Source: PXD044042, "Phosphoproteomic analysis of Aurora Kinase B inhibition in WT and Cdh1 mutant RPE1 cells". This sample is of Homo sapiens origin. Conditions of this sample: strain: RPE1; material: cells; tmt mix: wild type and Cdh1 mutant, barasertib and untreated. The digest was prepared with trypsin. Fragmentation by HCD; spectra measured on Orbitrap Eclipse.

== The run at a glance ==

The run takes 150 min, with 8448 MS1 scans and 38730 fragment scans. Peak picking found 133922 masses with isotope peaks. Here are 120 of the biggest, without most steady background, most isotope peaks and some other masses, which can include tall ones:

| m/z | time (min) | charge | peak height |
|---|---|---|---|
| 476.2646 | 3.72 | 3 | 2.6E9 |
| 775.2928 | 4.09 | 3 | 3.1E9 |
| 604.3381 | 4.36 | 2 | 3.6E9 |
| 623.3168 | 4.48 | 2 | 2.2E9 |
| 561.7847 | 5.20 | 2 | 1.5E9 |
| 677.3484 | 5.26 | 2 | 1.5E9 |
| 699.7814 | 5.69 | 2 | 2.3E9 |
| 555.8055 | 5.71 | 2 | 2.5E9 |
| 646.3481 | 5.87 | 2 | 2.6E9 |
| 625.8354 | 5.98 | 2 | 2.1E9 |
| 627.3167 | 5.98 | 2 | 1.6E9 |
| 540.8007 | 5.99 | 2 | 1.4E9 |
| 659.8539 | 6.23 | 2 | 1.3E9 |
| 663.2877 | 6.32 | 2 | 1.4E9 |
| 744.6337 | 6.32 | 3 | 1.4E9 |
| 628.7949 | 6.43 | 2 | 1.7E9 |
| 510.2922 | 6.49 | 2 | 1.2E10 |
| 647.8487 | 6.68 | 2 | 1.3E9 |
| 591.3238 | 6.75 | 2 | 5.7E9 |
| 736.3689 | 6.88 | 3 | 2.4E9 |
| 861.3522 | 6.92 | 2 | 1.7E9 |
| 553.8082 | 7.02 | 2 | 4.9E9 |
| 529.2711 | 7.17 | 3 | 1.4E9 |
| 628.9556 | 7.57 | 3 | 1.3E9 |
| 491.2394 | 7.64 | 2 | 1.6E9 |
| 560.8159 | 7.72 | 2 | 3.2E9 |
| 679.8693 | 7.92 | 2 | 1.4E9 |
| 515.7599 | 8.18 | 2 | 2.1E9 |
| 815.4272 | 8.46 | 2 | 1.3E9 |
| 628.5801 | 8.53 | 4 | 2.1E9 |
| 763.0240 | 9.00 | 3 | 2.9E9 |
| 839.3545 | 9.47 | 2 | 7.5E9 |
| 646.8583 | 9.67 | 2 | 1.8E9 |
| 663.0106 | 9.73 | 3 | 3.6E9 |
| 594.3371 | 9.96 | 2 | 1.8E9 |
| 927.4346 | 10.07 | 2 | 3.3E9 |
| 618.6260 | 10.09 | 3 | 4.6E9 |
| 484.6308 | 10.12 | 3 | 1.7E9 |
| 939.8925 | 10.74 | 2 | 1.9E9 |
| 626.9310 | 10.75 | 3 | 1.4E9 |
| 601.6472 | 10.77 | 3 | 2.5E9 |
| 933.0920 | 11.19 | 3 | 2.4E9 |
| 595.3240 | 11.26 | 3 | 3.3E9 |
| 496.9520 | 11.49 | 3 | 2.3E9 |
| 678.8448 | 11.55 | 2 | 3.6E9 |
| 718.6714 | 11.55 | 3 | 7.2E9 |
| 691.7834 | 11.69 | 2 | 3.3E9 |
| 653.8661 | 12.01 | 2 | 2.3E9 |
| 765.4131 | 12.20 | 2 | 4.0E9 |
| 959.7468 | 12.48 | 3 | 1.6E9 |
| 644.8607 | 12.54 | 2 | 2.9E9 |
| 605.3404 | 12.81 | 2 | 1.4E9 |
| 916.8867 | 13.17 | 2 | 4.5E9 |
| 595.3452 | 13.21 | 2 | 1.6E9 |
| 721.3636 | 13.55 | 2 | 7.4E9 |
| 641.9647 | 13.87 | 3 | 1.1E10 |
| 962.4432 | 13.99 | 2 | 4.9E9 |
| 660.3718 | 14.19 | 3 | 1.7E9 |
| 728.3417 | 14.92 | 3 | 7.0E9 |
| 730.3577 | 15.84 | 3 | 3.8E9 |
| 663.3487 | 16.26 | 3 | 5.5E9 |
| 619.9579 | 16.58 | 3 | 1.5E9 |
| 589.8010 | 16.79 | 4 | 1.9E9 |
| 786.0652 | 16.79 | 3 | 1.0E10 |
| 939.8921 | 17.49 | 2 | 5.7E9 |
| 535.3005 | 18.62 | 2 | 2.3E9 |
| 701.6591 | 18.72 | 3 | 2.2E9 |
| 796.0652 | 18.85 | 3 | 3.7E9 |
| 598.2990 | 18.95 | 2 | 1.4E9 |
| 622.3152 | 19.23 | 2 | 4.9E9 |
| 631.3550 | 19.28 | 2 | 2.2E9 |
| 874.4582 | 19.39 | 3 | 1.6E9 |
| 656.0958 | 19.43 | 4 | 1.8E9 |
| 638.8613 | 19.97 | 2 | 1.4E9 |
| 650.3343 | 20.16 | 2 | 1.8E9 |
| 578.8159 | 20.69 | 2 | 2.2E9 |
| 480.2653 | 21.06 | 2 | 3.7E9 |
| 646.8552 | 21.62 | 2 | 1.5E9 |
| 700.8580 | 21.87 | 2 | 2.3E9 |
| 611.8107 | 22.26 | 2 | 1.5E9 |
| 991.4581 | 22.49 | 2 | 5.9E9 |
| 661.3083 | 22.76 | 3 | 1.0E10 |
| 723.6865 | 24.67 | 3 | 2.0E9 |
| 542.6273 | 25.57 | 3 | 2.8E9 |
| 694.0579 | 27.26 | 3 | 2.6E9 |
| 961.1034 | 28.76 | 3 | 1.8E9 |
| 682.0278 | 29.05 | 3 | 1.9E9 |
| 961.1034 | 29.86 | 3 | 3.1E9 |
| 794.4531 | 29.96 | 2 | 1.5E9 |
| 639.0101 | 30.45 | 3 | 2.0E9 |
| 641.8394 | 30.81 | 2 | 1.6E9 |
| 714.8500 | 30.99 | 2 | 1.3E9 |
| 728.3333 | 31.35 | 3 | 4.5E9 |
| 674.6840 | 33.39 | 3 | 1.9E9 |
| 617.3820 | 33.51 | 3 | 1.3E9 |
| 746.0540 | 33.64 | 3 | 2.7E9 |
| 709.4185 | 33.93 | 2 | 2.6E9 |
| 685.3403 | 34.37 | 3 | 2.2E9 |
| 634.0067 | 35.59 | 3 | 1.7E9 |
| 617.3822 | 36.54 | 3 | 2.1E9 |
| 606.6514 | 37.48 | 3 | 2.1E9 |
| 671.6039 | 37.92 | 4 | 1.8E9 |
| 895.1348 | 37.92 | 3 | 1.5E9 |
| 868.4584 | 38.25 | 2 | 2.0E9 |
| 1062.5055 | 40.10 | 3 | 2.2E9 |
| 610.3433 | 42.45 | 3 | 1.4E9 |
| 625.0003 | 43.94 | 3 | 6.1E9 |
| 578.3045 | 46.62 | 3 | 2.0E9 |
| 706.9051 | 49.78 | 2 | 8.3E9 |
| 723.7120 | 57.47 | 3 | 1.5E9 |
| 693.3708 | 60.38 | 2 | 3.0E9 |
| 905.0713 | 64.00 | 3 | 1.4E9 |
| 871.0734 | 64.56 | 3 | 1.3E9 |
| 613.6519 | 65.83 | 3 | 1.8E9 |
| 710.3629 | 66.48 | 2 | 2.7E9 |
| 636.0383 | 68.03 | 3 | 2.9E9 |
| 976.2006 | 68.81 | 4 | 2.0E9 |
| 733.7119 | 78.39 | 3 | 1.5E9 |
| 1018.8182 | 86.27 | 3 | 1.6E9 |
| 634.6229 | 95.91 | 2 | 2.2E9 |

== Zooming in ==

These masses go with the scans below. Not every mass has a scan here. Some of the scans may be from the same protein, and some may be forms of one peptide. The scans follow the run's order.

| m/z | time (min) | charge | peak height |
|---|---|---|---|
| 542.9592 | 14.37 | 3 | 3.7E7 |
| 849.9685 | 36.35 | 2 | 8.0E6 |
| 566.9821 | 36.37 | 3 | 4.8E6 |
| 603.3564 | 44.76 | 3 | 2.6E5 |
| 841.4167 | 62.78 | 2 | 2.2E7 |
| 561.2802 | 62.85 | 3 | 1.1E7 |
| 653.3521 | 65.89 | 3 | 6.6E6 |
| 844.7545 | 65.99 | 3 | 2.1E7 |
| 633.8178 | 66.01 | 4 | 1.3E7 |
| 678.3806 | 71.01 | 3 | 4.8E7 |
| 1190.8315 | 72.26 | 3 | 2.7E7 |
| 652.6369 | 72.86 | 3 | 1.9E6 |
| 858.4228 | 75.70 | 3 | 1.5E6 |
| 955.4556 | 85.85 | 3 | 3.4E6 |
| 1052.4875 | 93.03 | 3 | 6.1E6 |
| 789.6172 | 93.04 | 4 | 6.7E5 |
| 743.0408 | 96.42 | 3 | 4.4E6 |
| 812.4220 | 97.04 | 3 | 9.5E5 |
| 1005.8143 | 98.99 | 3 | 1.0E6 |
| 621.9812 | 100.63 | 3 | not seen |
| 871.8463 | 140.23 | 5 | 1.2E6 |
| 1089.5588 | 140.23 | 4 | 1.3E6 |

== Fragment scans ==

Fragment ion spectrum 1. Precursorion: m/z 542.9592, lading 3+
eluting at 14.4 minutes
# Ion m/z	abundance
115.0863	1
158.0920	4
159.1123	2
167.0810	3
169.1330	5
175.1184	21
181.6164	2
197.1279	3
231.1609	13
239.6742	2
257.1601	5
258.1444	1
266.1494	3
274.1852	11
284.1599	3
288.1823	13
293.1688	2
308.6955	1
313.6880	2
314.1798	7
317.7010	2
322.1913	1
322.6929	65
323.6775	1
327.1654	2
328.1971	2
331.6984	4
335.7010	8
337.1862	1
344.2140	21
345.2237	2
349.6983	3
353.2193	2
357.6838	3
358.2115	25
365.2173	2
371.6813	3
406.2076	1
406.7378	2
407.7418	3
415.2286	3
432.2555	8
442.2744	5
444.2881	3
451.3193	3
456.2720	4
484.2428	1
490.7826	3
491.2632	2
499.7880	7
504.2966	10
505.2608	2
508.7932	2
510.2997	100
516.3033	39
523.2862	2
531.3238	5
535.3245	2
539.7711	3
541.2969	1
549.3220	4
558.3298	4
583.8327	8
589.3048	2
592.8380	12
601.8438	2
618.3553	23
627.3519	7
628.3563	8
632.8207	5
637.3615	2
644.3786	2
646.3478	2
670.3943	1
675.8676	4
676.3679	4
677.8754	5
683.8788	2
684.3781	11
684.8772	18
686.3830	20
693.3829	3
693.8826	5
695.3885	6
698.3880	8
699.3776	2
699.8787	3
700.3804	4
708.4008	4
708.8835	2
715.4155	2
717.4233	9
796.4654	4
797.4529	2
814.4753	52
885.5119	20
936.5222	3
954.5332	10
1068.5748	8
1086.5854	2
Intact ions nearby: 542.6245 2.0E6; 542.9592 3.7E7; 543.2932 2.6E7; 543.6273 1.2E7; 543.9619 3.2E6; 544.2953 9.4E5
Peak identities: precursor-H3PO4³⁺ at 510.2997, b3-H3PO4²⁺ at 322.6929, y8 at 814.4753, b4-H3PO4²⁺ at 358.2115, y6 at 618.3553, y1 at 175.1184, y9 at 885.5119, b2²⁺ at 288.1823, b1²⁺ at 231.1609, b9-H3PO4²⁺ at 592.8380, y2 at 274.1852, y10-H3PO4 at 954.5332, y7 at 717.4233, b10-H3PO4²⁺ at 628.3563, y11-H3PO4 at 1068.5748, y4 at 432.2555, b7-H3PO4²⁺ at 499.7880, y2-NH3 at 257.1601, int PV-CO at 169.1330, y5 at 531.3238, b9-H2O²⁺ at 632.8207, b8-H3PO4²⁺ at 549.3220, y1-NH3 at 158.0920, y8-H2O at 796.4654, b6-H3PO4²⁺ at 456.2720, b2-NH3 at 558.3298, y8²⁺ at 407.7418, int PVS at 284.1599, b7-H2O²⁺ at 539.7711, b3²⁺ at 371.6813, int PVS-H2O at 266.1494, int PV at 197.1279, y4-NH3 at 415.2286, b6²⁺ at 505.2608, y3 at 345.2237, b5-H3PO4²⁺ at 406.7378, b8-H2O²⁺ at 589.3048, b3-H3PO4 at 644.3786, y8-NH3 at 797.4529, y3-NH3 at 328.1971, b4-H3PO4 at 715.4155, int PVSVSA at 541.2969, int VSA at 258.1444
Possible peptides: {"[TMTpro]-RNS[Phospho]APVSVSAVR": 0.99}
Source protein: Rho GTPase-activating protein 31 (ARHGAP31, Q2M1Z3)

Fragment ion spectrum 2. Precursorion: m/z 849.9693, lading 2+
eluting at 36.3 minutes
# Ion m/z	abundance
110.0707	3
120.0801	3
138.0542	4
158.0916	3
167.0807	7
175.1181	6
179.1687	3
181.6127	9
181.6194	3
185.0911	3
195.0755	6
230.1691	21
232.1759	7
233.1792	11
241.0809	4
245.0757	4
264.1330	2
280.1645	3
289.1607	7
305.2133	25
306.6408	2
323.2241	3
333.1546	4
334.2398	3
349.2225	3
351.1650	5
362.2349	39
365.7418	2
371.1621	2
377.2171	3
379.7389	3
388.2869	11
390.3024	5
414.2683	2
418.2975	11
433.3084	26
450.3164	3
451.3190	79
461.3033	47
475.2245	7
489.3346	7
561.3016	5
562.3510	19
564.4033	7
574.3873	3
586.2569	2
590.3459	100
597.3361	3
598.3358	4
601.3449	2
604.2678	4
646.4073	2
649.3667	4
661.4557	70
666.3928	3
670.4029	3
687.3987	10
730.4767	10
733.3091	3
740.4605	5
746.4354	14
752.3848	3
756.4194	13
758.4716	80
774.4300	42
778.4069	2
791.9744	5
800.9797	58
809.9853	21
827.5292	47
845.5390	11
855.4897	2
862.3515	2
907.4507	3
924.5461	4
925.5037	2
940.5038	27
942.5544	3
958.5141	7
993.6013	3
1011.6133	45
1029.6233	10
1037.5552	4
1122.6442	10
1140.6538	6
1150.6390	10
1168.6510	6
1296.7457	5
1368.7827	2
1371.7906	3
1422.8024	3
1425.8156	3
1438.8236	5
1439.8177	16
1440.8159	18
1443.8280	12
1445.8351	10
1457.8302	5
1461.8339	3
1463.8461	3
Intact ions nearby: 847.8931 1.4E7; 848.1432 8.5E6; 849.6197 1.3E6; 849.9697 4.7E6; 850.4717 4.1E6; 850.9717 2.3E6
Peak identities: b3 at 590.3459, y1 at 451.3190, y3 at 661.4557, precursor-H3PO4²⁺ at 800.9797, y5-H3PO4 at 827.5292, b2 at 461.3033, y7-H3PO4 at 1011.6133, b5 at 774.4300, b1 at 362.2349, b7-H3PO4 at 940.5038, a2 at 433.3084, intact tag at 305.2133, a3 at 562.3510, a5 at 746.4354, b5-H2O at 756.4194, y4-H3PO4 at 730.4767, b4 at 687.3987, b9-H3PO4 at 1150.6390, y2 at 564.4033, int PS-H2O at 167.0807, y8-H3PO4 at 1140.6538, b8-H3PO4 at 1037.5552, a1 at 334.2398, int PS at 185.0911, y5 at 925.5037, y5-H3PO4²⁺ at 414.2683
Possible peptides: {"[TMTpro]-GVEPSPS[Phospho]PIK[TMTpro]": 0.99}
Source protein: Ubiquitin recognition factor in ER-associated degradation protein 1 (UFD1, Q92890)

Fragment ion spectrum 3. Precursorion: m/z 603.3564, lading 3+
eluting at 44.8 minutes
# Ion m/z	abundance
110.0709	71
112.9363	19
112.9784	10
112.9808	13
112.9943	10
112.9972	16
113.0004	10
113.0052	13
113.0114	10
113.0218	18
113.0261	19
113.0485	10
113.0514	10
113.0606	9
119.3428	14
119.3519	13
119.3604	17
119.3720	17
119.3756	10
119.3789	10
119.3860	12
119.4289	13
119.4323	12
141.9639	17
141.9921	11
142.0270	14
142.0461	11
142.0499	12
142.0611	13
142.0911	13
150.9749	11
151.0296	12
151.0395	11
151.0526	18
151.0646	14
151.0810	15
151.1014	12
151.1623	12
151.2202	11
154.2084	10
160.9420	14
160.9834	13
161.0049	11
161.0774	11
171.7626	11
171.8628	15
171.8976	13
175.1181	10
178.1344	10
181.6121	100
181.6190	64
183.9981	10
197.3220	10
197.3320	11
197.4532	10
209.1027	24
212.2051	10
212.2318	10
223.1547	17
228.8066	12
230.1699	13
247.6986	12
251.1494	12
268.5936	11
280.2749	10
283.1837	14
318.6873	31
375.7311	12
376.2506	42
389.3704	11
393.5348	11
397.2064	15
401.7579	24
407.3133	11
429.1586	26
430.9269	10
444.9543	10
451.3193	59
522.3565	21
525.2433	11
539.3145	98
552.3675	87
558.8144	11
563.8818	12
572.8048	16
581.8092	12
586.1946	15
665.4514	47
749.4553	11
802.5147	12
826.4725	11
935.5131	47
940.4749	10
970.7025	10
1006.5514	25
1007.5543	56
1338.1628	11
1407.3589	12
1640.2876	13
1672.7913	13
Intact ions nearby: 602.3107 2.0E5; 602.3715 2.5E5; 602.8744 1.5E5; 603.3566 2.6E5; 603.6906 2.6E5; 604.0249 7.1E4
Peak identities: b2 at 539.3145, y2 at 552.3675, imm H at 110.0709, y1 at 451.3193, y3 at 665.4514, b6 at 935.5131, b1 at 376.2506, b7 at 1006.5514, y4²⁺ at 401.7579, int PLAD at 397.2064, y4 at 802.5147, b4 at 749.4553
Possible peptides: {"[TMTpro]-AYPLADAHLTK[TMTpro]": 0.99}
Source protein: NHP2-like protein 1 (SNU13, P55769)

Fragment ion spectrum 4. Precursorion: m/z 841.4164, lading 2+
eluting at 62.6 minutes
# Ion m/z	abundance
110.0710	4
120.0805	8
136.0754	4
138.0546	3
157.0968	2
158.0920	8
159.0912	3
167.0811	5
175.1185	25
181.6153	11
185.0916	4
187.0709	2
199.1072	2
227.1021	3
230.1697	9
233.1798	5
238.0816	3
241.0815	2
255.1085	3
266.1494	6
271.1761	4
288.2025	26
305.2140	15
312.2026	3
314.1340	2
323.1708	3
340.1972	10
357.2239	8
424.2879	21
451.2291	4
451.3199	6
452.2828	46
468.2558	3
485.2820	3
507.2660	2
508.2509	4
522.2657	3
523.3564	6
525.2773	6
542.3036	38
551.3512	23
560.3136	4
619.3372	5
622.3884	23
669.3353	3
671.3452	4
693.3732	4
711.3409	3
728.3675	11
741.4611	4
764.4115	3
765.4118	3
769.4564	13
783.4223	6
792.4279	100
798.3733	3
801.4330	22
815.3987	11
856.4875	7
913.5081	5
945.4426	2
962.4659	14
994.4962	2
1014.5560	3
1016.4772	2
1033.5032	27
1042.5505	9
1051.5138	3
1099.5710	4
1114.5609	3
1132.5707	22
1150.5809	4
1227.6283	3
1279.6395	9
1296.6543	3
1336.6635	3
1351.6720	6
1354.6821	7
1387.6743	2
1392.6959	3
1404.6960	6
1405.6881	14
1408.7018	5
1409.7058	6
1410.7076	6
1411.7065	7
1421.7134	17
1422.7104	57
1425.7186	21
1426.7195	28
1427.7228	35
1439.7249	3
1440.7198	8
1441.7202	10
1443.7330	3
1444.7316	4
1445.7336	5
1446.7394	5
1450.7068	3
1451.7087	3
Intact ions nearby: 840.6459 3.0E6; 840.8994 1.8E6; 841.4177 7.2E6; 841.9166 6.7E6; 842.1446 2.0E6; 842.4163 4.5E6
Peak identities: precursor-H3PO4²⁺ at 792.4279, b1 at 452.2828, y5-H3PO4 at 542.3036, y10-H3PO4 at 1033.5032, y2 at 288.2025, y1 at 175.1185, b2 at 551.3512, b3 at 622.3884, y11-H3PO4 at 1132.5707, a1 at 424.2879, intact tag at 305.2140, y9-H3PO4 at 962.4659, b4 at 769.4564, y8-H3PO4 at 815.3987, y7-H3PO4 at 728.3675, b7 at 1042.5505, y1-NH3 at 158.0920, y3-H3PO4 at 357.2239, imm F at 120.0805, b5 at 856.4875, a2 at 523.3564, b6 at 913.5081, a4 at 741.4611, y2-NH3 at 271.1761, b8 at 1099.5710, y6-H3PO4 at 671.3452, y4-H3PO4 at 485.2820, b9 at 1227.6283, a7 at 1014.5560, b10-H3PO4 at 1296.6543, int GE at 187.0709
Possible peptides: {"[TMTpro]-FVAFSGEGQS[Phospho]LR": 0.99}
Source protein: Ubiquitin recognition factor in ER-associated degradation protein 1 (UFD1, Q92890)

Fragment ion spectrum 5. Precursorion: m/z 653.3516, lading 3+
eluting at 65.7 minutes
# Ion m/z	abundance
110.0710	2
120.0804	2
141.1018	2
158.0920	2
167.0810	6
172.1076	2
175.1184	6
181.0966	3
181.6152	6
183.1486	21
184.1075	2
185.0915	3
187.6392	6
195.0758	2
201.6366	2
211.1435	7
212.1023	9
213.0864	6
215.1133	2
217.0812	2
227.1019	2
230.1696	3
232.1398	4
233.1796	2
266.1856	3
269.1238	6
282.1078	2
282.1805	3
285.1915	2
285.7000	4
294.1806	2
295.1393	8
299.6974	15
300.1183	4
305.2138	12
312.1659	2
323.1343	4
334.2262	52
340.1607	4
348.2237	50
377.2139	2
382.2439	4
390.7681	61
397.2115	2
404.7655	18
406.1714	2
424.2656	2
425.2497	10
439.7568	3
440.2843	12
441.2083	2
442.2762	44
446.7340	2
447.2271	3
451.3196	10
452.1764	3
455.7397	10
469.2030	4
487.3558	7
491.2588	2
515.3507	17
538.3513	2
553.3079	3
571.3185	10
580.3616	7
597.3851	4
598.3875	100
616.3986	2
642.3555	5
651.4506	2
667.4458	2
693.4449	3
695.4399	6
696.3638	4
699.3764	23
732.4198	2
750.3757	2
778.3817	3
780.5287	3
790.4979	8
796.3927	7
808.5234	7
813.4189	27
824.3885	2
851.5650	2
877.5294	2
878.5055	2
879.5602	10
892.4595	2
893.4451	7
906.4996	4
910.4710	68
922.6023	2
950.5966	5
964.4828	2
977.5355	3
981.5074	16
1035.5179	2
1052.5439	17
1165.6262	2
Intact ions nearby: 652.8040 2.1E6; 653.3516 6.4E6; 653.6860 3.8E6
Peak identities: b3-H3PO4 at 598.3875, y9 at 910.4710, y4 at 442.2762, y8 at 813.4189, y7 at 699.3764, int PL-CO at 183.1486, b2 at 515.3507, y11 at 1052.5439, y10 at 981.5074, intact tag at 305.2138, y4-NH3 at 425.2497, b6-H3PO4 at 879.5602, y5 at 571.3185, y9²⁺ at 455.7397, int PN at 212.1023, b5-H3PO4 at 808.5234, y9-NH3 at 893.4451, a2 at 487.3558, y8-NH3 at 796.3927, int PL at 211.1435, b4-H3PO4 at 695.4399, int PNG at 269.1238, y1 at 175.1184, b7-H3PO4 at 950.5966, y6 at 642.3555, b3 at 696.3638, int PNGAE at 469.2030, int APNG at 340.1607, y2 at 232.1398, b5 at 906.4996, int PLA at 282.1805, y9-NH3²⁺ at 447.2271, y5-H2O at 553.3079, b6 at 977.5355, y9-H2O²⁺ at 446.7340, a5 at 878.5055, int PN-CO at 184.1075, y11-NH3 at 1035.5179, y4-H2O at 424.2656, y10-NH3 at 964.4828, y9-H2O at 892.4595, y1-NH3 at 158.0920, int EP at 227.1019, y2-NH3 at 215.1133, y12 at 1165.6262, y10²⁺ at 491.2588
Possible peptides: {"[TMTpro]-PLT[Phospho]PLAAPNGAEPLGR": 0.99}
Source protein: Carbohydrate sulfotransferase 14 (CHST14, Q8NCH0)

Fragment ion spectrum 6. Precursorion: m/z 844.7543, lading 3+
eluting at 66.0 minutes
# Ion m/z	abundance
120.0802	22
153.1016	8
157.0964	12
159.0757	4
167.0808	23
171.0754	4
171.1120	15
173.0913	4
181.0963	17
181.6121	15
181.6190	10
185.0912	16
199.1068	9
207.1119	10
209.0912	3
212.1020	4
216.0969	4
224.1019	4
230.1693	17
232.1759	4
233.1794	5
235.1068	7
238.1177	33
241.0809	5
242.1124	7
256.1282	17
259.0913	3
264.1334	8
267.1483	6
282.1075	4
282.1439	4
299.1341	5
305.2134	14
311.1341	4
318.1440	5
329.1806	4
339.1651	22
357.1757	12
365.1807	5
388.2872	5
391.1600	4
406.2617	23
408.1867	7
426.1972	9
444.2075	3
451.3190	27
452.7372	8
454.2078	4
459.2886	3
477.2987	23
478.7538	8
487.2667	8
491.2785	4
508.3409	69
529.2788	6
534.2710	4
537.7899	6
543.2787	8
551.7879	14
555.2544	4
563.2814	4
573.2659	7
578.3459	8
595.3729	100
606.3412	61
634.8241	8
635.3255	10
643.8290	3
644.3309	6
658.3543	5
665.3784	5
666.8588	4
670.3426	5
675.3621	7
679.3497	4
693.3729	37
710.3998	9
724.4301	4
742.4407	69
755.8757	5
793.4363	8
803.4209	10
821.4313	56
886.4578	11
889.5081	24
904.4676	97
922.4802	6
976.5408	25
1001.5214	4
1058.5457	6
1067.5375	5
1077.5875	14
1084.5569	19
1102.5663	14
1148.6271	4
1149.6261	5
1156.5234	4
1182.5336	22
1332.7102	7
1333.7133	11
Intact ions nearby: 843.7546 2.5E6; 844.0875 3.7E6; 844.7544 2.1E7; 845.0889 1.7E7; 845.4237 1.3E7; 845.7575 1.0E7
Peak identities: y3 at 595.3729, b6-H3PO4 at 904.4676, y2 at 508.3409, y4 at 742.4407, b3 at 606.3412, b5 at 821.4313, b4 at 693.3729, int PSA-H2O at 238.1177, y1 at 451.3190, y6 at 976.5408, y5 at 889.5081, b2 at 477.2987, int PS-H2O at 167.0808, b1 at 406.2617, b8-H2O at 1182.5336, imm F at 120.0802, int PT-H2O at 181.0963, int PSA at 256.1282, int PS at 185.0912, int PT-CO at 171.1120, intact tag at 305.2134, y7 at 1077.5875, b8-H3PO4 at 1102.5663, int TPSA at 357.1757, int PS-CO at 157.0964, y10 isotope at 1333.7133, b5-H2O at 803.4209, int SF-CO at 207.1119, int PT at 199.1068, a5 at 793.4363, a3 at 578.3459, b4-H2O at 675.3621, y10 at 1332.7102, int SF at 235.1068, a4 at 665.3784, y8 isotope at 1149.6261, int AT at 173.0913, int SQ at 216.0969, y10²⁺ at 666.8588, y4-H2O at 724.4301, int SA at 159.0757, y8 at 1148.6271, b7-H3PO4 at 1001.5214, int PSATS at 444.2075, b2-H2O at 459.2886
Possible peptides: {"[TMTpro]-TAESQT[Phospho]PTPSATSFFSGK[TMTpro]": 0.85, "[TMTpro]-TAESQTPT[Phospho]PSATSFFSGK[TMTpro]": 0.15}
Too few site-determining ions to place the modification firmly.
Source protein: Double-stranded RNA-specific adenosine deaminase (ADAR, P55265)

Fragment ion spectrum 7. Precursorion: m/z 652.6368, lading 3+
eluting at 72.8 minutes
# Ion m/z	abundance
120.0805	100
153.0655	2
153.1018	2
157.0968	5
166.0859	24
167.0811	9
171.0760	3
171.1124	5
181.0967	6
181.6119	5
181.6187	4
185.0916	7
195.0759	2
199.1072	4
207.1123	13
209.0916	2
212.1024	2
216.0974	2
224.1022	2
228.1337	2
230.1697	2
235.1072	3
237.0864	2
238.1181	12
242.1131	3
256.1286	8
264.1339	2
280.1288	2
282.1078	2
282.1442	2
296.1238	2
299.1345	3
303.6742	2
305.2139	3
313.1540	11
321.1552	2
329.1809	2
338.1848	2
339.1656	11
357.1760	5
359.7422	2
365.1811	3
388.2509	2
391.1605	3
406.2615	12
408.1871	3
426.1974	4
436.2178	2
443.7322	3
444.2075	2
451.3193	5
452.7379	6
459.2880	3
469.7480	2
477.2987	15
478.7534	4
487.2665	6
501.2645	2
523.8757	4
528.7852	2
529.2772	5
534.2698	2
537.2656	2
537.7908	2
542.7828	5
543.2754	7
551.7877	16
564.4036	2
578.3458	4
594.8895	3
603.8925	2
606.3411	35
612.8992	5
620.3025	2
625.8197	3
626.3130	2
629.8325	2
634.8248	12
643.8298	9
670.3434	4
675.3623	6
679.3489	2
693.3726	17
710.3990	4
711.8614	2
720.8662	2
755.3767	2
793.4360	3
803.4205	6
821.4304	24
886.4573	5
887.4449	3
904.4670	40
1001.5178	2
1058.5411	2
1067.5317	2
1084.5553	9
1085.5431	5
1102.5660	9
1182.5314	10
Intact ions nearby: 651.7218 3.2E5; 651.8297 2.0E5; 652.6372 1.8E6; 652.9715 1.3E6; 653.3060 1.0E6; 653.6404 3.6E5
Compared with scan 6, this peptide measures about 576.35 Da lighter. Shared peaks include that scan's b1, b2, b3, b4 and b5. Moved by the same mass: that scan's y4 to 166.0859 (y1 here), y5 to 313.1540 (y2 here).
Peak identities: imm F at 120.0805, b6-H3PO4 at 904.4670, b3 at 606.3411, y1 at 166.0859, b5 at 821.4304, b4 at 693.3726, b2 at 477.2987, int SF-CO at 207.1123, int PSA-H2O at 238.1181, b1 at 406.2615, y2 at 313.1540, b8-H2O at 1182.5314, b8-H3PO4 at 1102.5660, int PS-H2O at 167.0811, int PSA at 256.1286, int PS at 185.0916, b5-H2O at 803.4205, int PT-H2O at 181.0967, b4-H2O at 675.3623, int TPSA at 357.1760, int PS-CO at 157.0968, int PT-CO at 171.1124, a3 at 578.3458, int PT at 199.1072, intact tag at 305.2139, a5 at 793.4360, int SF at 235.1072, b2-H2O at 459.2880, int SQ at 216.0974, b7-H3PO4 at 1001.5178, int PSATS at 444.2075
Possible peptides: {"[TMTpro]-TAESQT[Phospho]PTPSATSFF": 0.99}
Source protein: Double-stranded RNA-specific adenosine deaminase (ADAR, P55265)

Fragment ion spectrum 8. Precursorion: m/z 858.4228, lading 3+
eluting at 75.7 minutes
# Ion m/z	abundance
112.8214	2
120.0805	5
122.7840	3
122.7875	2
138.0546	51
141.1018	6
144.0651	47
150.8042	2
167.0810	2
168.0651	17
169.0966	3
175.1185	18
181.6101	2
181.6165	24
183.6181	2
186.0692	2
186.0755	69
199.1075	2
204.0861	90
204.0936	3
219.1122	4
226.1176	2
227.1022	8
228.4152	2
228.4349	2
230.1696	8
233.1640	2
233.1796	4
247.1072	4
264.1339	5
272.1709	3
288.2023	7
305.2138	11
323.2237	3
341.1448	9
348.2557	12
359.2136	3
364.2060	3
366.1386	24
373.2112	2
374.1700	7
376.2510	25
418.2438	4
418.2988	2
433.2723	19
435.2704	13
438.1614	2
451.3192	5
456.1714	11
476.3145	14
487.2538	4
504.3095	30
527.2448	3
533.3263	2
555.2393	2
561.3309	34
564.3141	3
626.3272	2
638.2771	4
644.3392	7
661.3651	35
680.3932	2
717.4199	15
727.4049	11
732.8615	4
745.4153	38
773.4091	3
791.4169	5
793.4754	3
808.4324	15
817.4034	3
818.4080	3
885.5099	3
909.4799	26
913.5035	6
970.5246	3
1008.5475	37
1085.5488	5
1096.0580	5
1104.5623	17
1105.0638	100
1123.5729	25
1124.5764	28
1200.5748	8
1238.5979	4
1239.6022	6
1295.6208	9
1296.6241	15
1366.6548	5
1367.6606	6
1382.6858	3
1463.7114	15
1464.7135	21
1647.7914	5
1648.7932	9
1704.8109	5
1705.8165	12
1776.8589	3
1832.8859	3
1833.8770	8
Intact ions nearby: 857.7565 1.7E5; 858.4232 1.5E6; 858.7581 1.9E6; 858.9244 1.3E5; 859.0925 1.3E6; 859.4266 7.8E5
Peak identities: ox HexNAc at 204.0861, ox HexNAc-H2O at 186.0755, ox HexNAc fragment at 138.0546, ox HexNAc fragment at 144.0651, b6 at 745.4153, y8 at 1008.5475, y5 at 661.3651, b4 at 561.3309, b3 at 504.3095, y9 isotope at 1124.5764, y7 at 909.4799, b1 at 376.2510, y9 at 1123.5729, ox HexHexNAc at 366.1386, y13 isotope at 1464.7135, b2 at 433.2723, y1 at 175.1185, Y0²⁺ at 1104.5623, ox HexNAc-2H2O at 168.0651, y6 at 808.4324, a6 at 717.4199, y13 at 1463.7114, a3 at 476.3145, y3 at 435.2704, a1 at 348.2557, intact tag at 305.2138, int PAGDD at 456.1714, b6-H2O at 727.4049, y11 at 1295.6208, y15 isotope at 1648.7932, int PAGD at 341.1448, int PE at 227.1022, b11 at 1200.5748, y2 at 288.2023, y5-NH3 at 644.3392, int FPE at 374.1700, b8 at 913.5035, y12 isotope at 1367.6606, int PA-CO at 141.1018, imm F at 120.0805, y12 at 1366.6548, y15 at 1647.7914, y16 at 1704.8109, b10 at 1085.5488, y10 at 1238.5979, int PEFL at 487.2538, y3-NH3 at 418.2438, int PA at 169.0966, a8 at 885.5099, b9 at 970.5246, y4 at 564.3141, y18 at 1832.8859, b13-H2O at 1382.6858, int PAGDDV at 555.2393, int AGP at 226.1176, int PE-CO at 199.1075
Possible peptides: {"[TMTpro]-AGAGPSPAGDDVTFPEFLR with O-linked sugar of composition HexNAc1Hex1 (+365.132 Da); the site is not settled": 0.90}
Source protein: Carbohydrate sulfotransferase 14 (CHST14, Q8NCH0)

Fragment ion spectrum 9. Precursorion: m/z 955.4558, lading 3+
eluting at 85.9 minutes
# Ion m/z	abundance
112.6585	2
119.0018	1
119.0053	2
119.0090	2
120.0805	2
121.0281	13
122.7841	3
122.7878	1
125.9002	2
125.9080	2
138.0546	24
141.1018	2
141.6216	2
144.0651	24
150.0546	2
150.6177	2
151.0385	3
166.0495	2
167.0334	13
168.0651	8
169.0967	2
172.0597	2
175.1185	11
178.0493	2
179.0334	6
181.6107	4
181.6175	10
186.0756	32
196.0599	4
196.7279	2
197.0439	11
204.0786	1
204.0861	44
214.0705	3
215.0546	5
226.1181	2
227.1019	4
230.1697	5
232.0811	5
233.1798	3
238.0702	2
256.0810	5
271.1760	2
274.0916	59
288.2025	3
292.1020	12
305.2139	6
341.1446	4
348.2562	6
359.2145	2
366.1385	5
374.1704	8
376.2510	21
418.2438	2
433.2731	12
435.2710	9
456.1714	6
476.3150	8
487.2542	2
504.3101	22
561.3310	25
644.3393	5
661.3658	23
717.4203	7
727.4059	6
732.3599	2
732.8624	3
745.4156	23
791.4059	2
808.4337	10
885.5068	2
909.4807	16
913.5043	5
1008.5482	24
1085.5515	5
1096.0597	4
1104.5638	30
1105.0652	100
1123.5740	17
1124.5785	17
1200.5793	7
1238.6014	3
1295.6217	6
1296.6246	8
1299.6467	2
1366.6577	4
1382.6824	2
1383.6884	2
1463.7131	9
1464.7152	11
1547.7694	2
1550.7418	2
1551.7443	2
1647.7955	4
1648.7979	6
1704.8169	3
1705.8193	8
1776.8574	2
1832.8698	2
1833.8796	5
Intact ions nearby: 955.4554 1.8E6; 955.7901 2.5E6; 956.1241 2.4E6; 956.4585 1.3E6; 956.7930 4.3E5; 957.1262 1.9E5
Peak identities: ox NeuAc-H2O at 274.0916, ox HexNAc at 204.0861, ox HexNAc-H2O at 186.0756, Y0²⁺ at 1104.5638, b4 at 561.3310, y8 at 1008.5482, ox HexNAc fragment at 144.0651, ox HexNAc fragment at 138.0546, b6 at 745.4156, y5 at 661.3658, b3 at 504.3101, b1 at 376.2510, y9 isotope at 1124.5785, y9 at 1123.5740, y7 at 909.4807, b2 at 433.2731, ox NeuAc at 292.1020, y13 isotope at 1464.7152, y1 at 175.1185, y6 at 808.4337, y3 at 435.2710, y13 at 1463.7131, y11 isotope at 1296.6246, a3 at 476.3150, ox HexNAc-2H2O at 168.0651, int FPE at 374.1704, a6 at 717.4203, b11 at 1200.5793, y11 at 1295.6217, a1 at 348.2562, y15 isotope at 1648.7979, int PAGDD at 456.1714, intact tag at 305.2139, b6-H2O at 727.4059, ox HexHexNAc at 366.1385, y5-NH3 at 644.3393, b8 at 913.5043, b10 at 1085.5515, int PAGD at 341.1446, int PE at 227.1019, y12 at 1366.6577, y15 at 1647.7955, y10 at 1238.6014, y16 at 1704.8169, y2 at 288.2025, y13²⁺ isotope at 732.8624, int PA at 169.0967, b14 at 1547.7694, b12 at 1299.6467, y14 isotope at 1551.7443, y3-NH3 at 418.2438, imm F at 120.0805, b13-H2O isotope at 1383.6884, int AGP at 226.1181, y18 at 1832.8698, b13-H2O at 1382.6824, y14 at 1550.7418, int PEFL at 487.2542, y13²⁺ at 732.3599, y6-NH3 at 791.4059, a8 at 885.5068, int PA-CO at 141.1018, y2-NH3 at 271.1760
Possible peptides: {"[TMTpro]-AGAGPSPAGDDVTFPEFLR + O-linked sugar of composition HexNAc1Hex1NeuAc1 (+656.228 Da) (site open)": 0.90}
Source protein: Carbohydrate sulfotransferase 14 (CHST14, Q8NCH0)

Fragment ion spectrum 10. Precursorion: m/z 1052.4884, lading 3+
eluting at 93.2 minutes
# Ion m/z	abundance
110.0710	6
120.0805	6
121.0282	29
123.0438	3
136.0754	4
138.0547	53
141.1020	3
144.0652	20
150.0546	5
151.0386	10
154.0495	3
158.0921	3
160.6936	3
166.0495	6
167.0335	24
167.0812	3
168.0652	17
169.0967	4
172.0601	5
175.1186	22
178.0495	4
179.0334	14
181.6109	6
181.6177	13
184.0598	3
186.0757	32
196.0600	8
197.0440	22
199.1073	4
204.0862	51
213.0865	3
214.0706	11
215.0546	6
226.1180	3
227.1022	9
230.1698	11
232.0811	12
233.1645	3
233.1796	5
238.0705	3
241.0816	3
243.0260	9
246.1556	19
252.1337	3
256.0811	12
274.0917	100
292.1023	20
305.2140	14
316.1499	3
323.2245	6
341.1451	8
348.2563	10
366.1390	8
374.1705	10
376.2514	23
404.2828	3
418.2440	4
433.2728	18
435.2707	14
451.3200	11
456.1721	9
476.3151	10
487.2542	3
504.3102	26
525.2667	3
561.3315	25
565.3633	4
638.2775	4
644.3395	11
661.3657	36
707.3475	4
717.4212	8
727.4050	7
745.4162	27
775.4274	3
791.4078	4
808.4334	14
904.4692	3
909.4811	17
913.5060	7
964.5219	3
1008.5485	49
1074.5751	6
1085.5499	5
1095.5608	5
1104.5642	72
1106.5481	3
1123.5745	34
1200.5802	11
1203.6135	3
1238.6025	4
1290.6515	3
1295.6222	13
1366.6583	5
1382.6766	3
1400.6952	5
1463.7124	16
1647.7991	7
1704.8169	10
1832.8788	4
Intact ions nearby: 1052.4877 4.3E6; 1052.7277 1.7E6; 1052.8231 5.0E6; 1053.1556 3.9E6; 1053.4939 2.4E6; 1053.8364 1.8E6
Peak identities: ox NeuAc-H2O at 274.0917, Y0²⁺ at 1104.5642, ox HexNAc fragment at 138.0547, ox HexNAc at 204.0862, y8 at 1008.5485, y5 at 661.3657, y9 at 1123.5745, ox HexNAc-H2O at 186.0757, b6 at 745.4162, b3 at 504.3102, b4 at 561.3315, b1 at 376.2514, y1 at 175.1186, ox HexNAc fragment at 144.0652, ox NeuAc at 292.1023, b2 at 433.2728, y7 at 909.4811, ox HexNAc-2H2O at 168.0652, y13 at 1463.7124, intact tag at 305.2140, y3 at 435.2707, y6 at 808.4334, y11 at 1295.6222, y5-NH3 at 644.3395, b11 at 1200.5802, a1 at 348.2563, y16 at 1704.8169, a3 at 476.3151, int FPE at 374.1705, int PAGDD at 456.1721, int PE at 227.1022, int PAGD at 341.1451, a6 at 717.4212, ox HexHexNAc at 366.1390, b8 at 913.5060, y15 at 1647.7991, b6-H2O at 727.4050, imm F at 120.0805, y12 at 1366.6583, b10 at 1085.5499, b13 at 1400.6952, y3-NH3 at 418.2440, y18 at 1832.8788, y6-NH3 at 791.4078, y10 at 1238.6025, int PA at 169.0967, int PE-CO at 199.1073, y1-NH3 at 158.0921, int PA-CO at 141.1020, y9-NH3 at 1106.5481, int AGP at 226.1180, int PEFL at 487.2542, int DVT at 316.1499, b13-H2O at 1382.6766
Possible peptides: {"[TMTpro]-AGAGPSPAGDDVTFPEFLR plus O-linked sugar of composition HexNAc1Hex1NeuAc2 (+947.323 Da), site not determined": 0.90}
Source protein: Carbohydrate sulfotransferase 14 (CHST14, Q8NCH0)

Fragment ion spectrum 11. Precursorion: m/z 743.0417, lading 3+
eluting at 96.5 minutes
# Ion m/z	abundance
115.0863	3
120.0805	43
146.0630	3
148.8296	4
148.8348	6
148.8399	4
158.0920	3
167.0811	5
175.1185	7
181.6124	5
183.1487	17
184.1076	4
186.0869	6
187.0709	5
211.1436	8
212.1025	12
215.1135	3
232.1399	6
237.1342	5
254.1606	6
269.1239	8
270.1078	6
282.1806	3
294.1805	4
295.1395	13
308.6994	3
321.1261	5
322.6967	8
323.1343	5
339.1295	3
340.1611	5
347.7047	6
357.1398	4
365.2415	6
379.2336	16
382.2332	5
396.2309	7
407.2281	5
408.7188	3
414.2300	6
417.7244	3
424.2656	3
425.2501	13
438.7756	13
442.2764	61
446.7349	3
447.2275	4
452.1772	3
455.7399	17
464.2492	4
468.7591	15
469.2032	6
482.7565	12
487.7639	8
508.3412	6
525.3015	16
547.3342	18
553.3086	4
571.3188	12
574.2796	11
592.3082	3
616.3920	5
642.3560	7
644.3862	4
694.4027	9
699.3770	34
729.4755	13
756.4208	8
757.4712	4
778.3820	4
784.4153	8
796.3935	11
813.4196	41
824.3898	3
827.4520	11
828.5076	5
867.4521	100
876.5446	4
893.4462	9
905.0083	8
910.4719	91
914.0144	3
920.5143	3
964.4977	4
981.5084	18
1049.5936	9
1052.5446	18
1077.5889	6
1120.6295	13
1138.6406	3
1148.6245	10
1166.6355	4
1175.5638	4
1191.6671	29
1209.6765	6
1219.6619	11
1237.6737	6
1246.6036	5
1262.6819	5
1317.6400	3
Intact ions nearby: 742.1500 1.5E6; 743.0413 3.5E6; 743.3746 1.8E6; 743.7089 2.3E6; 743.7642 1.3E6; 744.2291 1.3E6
Compared with scan 5, the neutral mass is about 269.07 Da heavier. The peaks in common include scan 5's y5, y6, y7, y8, y9, y9²⁺, y10 and y11. Moved by the same mass: that scan's b2 to 784.4153 (b6 here), b5 to 1175.5638 (b9 here), b6 to 1246.6036 (b10 here).
Peak identities: b7-H3PO4 at 867.4521, y9 at 910.4719, y4 at 442.2764, imm F at 120.0805, y8 at 813.4196, y7 at 699.3770, y11 at 1052.5446, y10 at 981.5084, y9²⁺ at 455.7399, int PL-CO at 183.1487, y4-NH3 at 425.2501, y5 at 571.3188, b8-H3PO4²⁺ at 482.7565, int PN at 212.1025, y8-NH3 at 796.3935, b11-H3PO4 at 1219.6619, b4 at 574.2796, b10-H3PO4 at 1148.6245, y9-NH3 at 893.4462, int PL at 211.1436, b6 at 784.4153, a6 at 756.4208, int PNG at 269.1239, y18-H3PO4²⁺ at 905.0083, y1 at 175.1185, y6 at 642.3560, int PNGAE at 469.2032, y2 at 232.1399, int PR at 254.1606, b9-H3PO4 at 1077.5889, b2 at 321.1261, y13 at 1262.6819, int APNG at 340.1611, b10 at 1246.6036, y9-NH3²⁺ at 447.2275, int PN-CO at 184.1076, b8-H3PO4 at 964.4977, b9 at 1175.5638, y5-H2O at 553.3086, int PLA at 282.1806, y4-H2O at 424.2656, a1 at 146.0630, y1-NH3 at 158.0920, b11 at 1317.6400, y9-H2O²⁺ at 446.7349, y2-NH3 at 215.1135
Possible peptides: {"[Acetyl]-MFPRPLT[Phospho]PLAAPNGAEPLGR": 0.99}
Source protein: Carbohydrate sulfotransferase 14 (CHST14, Q8NCH0)

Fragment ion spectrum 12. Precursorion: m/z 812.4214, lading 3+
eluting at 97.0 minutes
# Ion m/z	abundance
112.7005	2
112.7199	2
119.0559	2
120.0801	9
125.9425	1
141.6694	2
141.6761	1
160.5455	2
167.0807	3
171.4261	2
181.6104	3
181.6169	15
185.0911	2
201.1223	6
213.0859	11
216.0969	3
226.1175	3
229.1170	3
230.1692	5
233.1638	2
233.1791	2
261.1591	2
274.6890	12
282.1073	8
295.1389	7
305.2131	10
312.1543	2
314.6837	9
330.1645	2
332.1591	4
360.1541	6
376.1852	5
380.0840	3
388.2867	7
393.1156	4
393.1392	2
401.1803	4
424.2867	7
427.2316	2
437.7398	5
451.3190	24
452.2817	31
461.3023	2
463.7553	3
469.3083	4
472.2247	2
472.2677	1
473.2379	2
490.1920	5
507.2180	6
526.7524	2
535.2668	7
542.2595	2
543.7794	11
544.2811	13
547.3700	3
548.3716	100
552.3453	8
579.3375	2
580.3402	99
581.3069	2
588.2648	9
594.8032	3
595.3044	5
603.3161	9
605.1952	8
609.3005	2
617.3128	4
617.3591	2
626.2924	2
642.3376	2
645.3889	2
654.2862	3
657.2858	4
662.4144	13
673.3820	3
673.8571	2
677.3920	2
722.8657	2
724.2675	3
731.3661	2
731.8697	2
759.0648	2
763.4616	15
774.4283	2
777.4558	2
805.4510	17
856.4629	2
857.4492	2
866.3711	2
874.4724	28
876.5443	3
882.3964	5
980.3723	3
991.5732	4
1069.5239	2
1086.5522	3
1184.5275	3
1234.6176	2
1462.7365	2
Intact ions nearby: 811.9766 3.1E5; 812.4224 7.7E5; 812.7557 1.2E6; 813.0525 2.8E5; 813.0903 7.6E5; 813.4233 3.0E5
Peak identities: y2 at 548.3716, b2 at 580.3402, b1 at 452.2817, b5-H3PO4 at 874.4724, y1 at 451.3190, b4 at 805.4510, y4 at 763.4616, y3 at 662.4144, y2²⁺ at 274.6890, int PD at 213.0859, intact tag at 305.2131, int PDFLD at 588.2648, imm F at 120.0801, a2 at 552.3453, int PQS[Phospho]PD at 605.1952, a1 at 424.2867, int LD-CO at 201.1223, int PDF at 360.1541, int DFL at 376.1852, int PQS[Phospho] at 393.1156, y6 at 991.5732, int LD at 229.1170, int QP at 226.1175, b7-H3PO4 at 1086.5522, b7 at 1184.5275, y5 at 876.5443, int S[Phospho]PD at 380.0840, int TN at 216.0969, b3 at 677.3920, int PD-CO at 185.0911, int DIT at 330.1645, a4 at 777.4558, int FL-CO at 233.1638, y8-H2O²⁺ at 617.3591, int DIT-H2O at 312.1543, int FL at 261.1591, y3-NH3 at 645.3889, int PDFL at 473.2379
Possible peptides: {"[TMTpro]-FQPQS[Phospho]PDFLDITNPK[TMTpro]": 0.99}
Source protein: Ubiquitin recognition factor in ER-associated degradation protein 1 (UFD1, Q92890)

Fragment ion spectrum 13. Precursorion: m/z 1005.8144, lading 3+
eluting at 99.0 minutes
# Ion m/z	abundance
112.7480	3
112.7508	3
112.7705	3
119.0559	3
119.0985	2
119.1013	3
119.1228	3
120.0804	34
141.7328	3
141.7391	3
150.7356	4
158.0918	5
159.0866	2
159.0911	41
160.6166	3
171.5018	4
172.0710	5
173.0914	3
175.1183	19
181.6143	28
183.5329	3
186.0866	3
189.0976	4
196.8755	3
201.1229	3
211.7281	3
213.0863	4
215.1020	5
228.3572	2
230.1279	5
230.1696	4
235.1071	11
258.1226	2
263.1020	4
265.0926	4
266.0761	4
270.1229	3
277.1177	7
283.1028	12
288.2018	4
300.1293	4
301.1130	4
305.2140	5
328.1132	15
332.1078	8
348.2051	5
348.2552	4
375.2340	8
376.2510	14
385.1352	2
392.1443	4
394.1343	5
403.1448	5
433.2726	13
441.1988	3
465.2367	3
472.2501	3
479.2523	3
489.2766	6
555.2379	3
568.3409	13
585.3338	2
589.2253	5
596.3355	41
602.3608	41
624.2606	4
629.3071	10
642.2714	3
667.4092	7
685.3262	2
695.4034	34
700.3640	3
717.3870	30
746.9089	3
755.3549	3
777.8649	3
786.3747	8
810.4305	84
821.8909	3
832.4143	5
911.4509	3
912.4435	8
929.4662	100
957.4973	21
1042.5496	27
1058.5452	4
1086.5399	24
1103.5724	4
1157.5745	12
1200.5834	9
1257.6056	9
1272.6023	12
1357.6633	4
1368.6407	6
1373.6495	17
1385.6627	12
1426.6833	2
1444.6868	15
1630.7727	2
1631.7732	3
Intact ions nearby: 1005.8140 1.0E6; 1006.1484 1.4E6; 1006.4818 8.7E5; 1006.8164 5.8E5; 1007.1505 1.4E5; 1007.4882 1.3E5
Peak identities: y8 at 929.4662, b5 at 810.4305, b3 at 596.3355, y5 at 602.3608, imm W at 159.0911, imm F at 120.0804, b4 at 695.4034, y6 at 717.3870, y9 at 1042.5496, b7 at 1086.5399, b6 at 957.4973, y1 at 175.1183, y12 at 1373.6495, y13 at 1444.6868, int PDD at 328.1132, b1 at 376.2510, b2 at 433.2726, a3 at 568.3409, y11 at 1272.6023, y10 at 1157.5745, int ENG-H2O at 283.1028, b10 at 1385.6627, int DF-CO at 235.1071, b8 at 1200.5834, b9 at 1257.6056, int TDD at 332.1078, y3 at 375.2340, y8-NH3 at 912.4435, int FE at 277.1177, a4 at 667.4092, y4 at 489.2766, b10-NH3 at 1368.6407, y7 at 832.4143, int NG at 172.0710, int VD at 215.1020, int WA-CO at 230.1279, y1-NH3 at 158.0918, intact tag at 305.2140, int ATDD at 403.1448, int NGQ at 300.1293, int DF at 263.1020, int DFE at 392.1443, a7 at 1058.5452, a10 at 1357.6633, y2 at 288.2018, int PD at 213.0863, a1 at 348.2552, int ENG at 301.1130, int SI at 201.1229, int AT at 173.0914, int PDDLN at 555.2379, y4-NH3 at 472.2501, y8²⁺ at 465.2367, int GQ at 186.0866, y8-H2O at 911.4509, int DDIP at 441.1988, y14 isotope at 1631.7732, int PDDLNS at 642.2714, y6-NH3 at 700.3640, y5-NH3 at 585.3338, int WA at 258.1226, y14 at 1630.7727, y13-H2O at 1426.6833
Possible peptides: {"[TMTpro]-AGYVDFENGQWATDDIPDDLNSIR": 0.99}
Source protein: Double-stranded RNA-specific adenosine deaminase (ADAR, P55265)

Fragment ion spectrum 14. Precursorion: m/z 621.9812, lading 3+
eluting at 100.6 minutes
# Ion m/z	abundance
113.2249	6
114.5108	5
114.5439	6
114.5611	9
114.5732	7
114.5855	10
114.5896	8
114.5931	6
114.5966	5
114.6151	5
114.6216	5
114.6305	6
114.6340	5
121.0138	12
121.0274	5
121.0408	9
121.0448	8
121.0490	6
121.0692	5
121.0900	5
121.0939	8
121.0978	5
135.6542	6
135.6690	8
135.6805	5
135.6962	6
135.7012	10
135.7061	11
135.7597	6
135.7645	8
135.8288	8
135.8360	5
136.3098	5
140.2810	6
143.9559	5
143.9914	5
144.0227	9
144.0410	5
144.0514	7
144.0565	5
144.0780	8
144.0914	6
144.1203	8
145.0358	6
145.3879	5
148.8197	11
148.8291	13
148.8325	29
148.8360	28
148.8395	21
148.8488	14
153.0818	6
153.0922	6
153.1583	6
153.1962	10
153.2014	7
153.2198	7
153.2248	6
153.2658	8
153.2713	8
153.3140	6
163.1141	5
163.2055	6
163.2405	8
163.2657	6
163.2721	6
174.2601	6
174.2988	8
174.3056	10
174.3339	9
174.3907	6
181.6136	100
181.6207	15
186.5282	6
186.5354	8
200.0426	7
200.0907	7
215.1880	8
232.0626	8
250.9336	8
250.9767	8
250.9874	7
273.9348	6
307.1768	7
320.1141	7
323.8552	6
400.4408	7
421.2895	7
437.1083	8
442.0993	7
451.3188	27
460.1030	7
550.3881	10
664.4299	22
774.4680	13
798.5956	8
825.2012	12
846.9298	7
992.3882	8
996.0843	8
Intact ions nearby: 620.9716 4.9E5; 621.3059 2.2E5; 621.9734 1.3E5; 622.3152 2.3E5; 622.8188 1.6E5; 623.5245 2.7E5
Peak identities: none made
Possible peptides: no confident match

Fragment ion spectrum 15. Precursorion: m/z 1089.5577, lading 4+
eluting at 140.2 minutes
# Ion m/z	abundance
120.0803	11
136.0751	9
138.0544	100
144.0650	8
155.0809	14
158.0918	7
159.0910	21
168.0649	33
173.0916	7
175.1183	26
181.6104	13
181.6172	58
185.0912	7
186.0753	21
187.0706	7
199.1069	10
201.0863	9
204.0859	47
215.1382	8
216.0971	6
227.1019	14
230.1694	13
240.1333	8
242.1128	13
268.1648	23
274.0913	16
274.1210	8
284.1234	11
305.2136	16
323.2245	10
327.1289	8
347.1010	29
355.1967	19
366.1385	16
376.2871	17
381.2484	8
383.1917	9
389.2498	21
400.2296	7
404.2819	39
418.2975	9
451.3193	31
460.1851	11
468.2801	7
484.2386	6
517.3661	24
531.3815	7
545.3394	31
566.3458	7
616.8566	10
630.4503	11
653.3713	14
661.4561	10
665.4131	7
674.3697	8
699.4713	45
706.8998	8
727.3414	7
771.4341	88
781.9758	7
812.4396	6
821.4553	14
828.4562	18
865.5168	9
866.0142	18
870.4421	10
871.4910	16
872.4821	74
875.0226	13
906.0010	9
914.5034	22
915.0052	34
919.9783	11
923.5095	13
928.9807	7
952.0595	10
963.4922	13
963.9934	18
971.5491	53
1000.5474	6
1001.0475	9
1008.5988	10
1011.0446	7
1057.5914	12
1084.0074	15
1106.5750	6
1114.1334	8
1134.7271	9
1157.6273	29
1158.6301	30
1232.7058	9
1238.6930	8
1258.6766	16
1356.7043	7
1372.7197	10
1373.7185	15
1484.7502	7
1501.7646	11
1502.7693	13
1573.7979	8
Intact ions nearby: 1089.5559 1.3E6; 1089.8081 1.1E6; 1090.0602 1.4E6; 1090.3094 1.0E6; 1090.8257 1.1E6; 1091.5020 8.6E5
Peak identities: y7 at 771.4341, y8 at 872.4821, y9 at 971.5491, b4-H3PO4 at 699.4713, b1 at 404.2819, y5 at 545.3394, y10 isotope at 1158.6301, y10 at 1157.6273, int C[Carbamidomethyl]GE at 347.1010, y1 at 175.1183, b2 at 517.3661, int PGL at 268.1648, y3 at 389.2498, imm W at 159.0910, int SPGL at 355.1967, b14-NH3²⁺ at 963.9934, a1 at 376.2871, y11 at 1258.6766, intact tag at 305.2136, y12 isotope at 1373.7185, b14-H2O²⁺ at 963.4922, b14-H3PO4²⁺ at 923.5095, int SPG at 242.1128, y13 isotope at 1502.7693, int LC[Carbamidomethyl]GE at 460.1851, b13-H2O²⁺ at 919.9783, y13 at 1501.7646, int PEG at 284.1234, b3 at 630.4503, b8-H3PO4²⁺ at 616.8566, b12-H2O²⁺ at 870.4421, y12 at 1372.7197, b16-H3PO4²⁺ isotope at 1001.0475, b8-H3PO4 at 1232.7058, int PEGV at 383.1917, int PGLL at 381.2484, y1-NH3 at 158.0918, b13²⁺ at 928.9807, b16-H3PO4²⁺ at 1000.5474, int PEGVT at 484.2386
Possible peptides: {"[TMTpro]-VLLS[Phospho]PIRS[Phospho]PTQTVSPGLLC[Carbamidomethyl]GELAENTWVTPEGVTLR": 0.95}
Source protein: Rho GTPase-activating protein 31 (ARHGAP31, Q2M1Z3)

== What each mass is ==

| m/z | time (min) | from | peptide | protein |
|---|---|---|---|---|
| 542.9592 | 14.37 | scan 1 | [TMTpro]-RNS[Phospho]APVSVSAVR | ARHGAP31 |
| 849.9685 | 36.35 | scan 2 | [TMTpro]-GVEPSPS[Phospho]PIK[TMTpro] | UFD1 |
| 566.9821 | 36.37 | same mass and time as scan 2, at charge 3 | [TMTpro]-GVEPSPS[Phospho]PIK[TMTpro] | UFD1 |
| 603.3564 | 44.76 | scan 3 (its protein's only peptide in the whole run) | [TMTpro]-AYPLADAHLTK[TMTpro] | SNU13 (rests on one peptide) |
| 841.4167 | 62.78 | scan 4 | [TMTpro]-FVAFSGEGQS[Phospho]LR | UFD1 |
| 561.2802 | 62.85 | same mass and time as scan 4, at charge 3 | [TMTpro]-FVAFSGEGQS[Phospho]LR | UFD1 |
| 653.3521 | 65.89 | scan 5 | [TMTpro]-PLT[Phospho]PLAAPNGAEPLGR | CHST14 |
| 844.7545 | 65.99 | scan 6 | [TMTpro]-TAESQT[Phospho]PTPSATSFFSGK[TMTpro] (site uncertain) | ADAR |
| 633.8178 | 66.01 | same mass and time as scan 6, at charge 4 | [TMTpro]-TAESQT[Phospho]PTPSATSFFSGK[TMTpro] (site uncertain) | ADAR |
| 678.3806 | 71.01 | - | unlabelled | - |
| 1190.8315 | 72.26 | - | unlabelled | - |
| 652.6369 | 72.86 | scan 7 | [TMTpro]-TAESQT[Phospho]PTPSATSFF | ADAR |
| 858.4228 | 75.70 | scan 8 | [TMTpro]-AGAGPSPAGDDVTFPEFLR and O-linked sugar of composition HexNAc1Hex1 (+365.132 Da), position not fixed by the fragments | CHST14 |
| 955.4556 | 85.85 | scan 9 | [TMTpro]-AGAGPSPAGDDVTFPEFLR, carrying O-linked sugar of composition HexNAc1Hex1NeuAc1 (+656.228 Da) at an undetermined site | CHST14 |
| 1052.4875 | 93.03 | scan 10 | [TMTpro]-AGAGPSPAGDDVTFPEFLR + O-linked sugar of composition HexNAc1Hex1NeuAc2 (+947.323 Da) (site open) | CHST14 |
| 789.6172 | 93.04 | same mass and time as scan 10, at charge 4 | [TMTpro]-AGAGPSPAGDDVTFPEFLR and O-linked sugar of composition HexNAc1Hex1NeuAc2 (+947.323 Da), position not fixed by the fragments | CHST14 |
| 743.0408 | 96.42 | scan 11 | [Acetyl]-MFPRPLT[Phospho]PLAAPNGAEPLGR | CHST14 |
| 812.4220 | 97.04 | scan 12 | [TMTpro]-FQPQS[Phospho]PDFLDITNPK[TMTpro] | UFD1 |
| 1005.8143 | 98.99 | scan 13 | [TMTpro]-AGYVDFENGQWATDDIPDDLNSIR | ADAR |
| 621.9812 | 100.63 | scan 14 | unlabelled | - |
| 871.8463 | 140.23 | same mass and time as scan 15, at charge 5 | [TMTpro]-VLLS[Phospho]PIRS[Phospho]PTQTVSPGLLC[Carbamidomethyl]GELAENTWVTPEGVTLR | ARHGAP31 |
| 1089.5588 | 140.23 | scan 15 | [TMTpro]-VLLS[Phospho]PIRS[Phospho]PTQTVSPGLLC[Carbamidomethyl]GELAENTWVTPEGVTLR | ARHGAP31 |

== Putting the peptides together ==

- Scans 1 and 15: 2 peptides of Rho GTPase-activating protein 31 (ARHGAP31, Q2M1Z3). These scans cover residues 1176-1187 and 1371-1406 of its 1444 residues.
- Scans 2, 4 and 12: 3 peptides of Ubiquitin recognition factor in ER-associated degradation protein 1 (UFD1, Q92890). These scans cover residues 125-139, 241-250 and 290-301 of its 307 residues.
- Scans 5, 8, 9, 10 and 11: 3 peptides of Carbohydrate sulfotransferase 14 (CHST14, Q8NCH0). These scans cover residues 1-20 and 247-265 of its 376 residues.
- Scans 6, 7 and 13: 3 peptides of Double-stranded RNA-specific adenosine deaminase (ADAR, P55265). These scans cover residues 444-467 and 596-613 of its 1226 residues.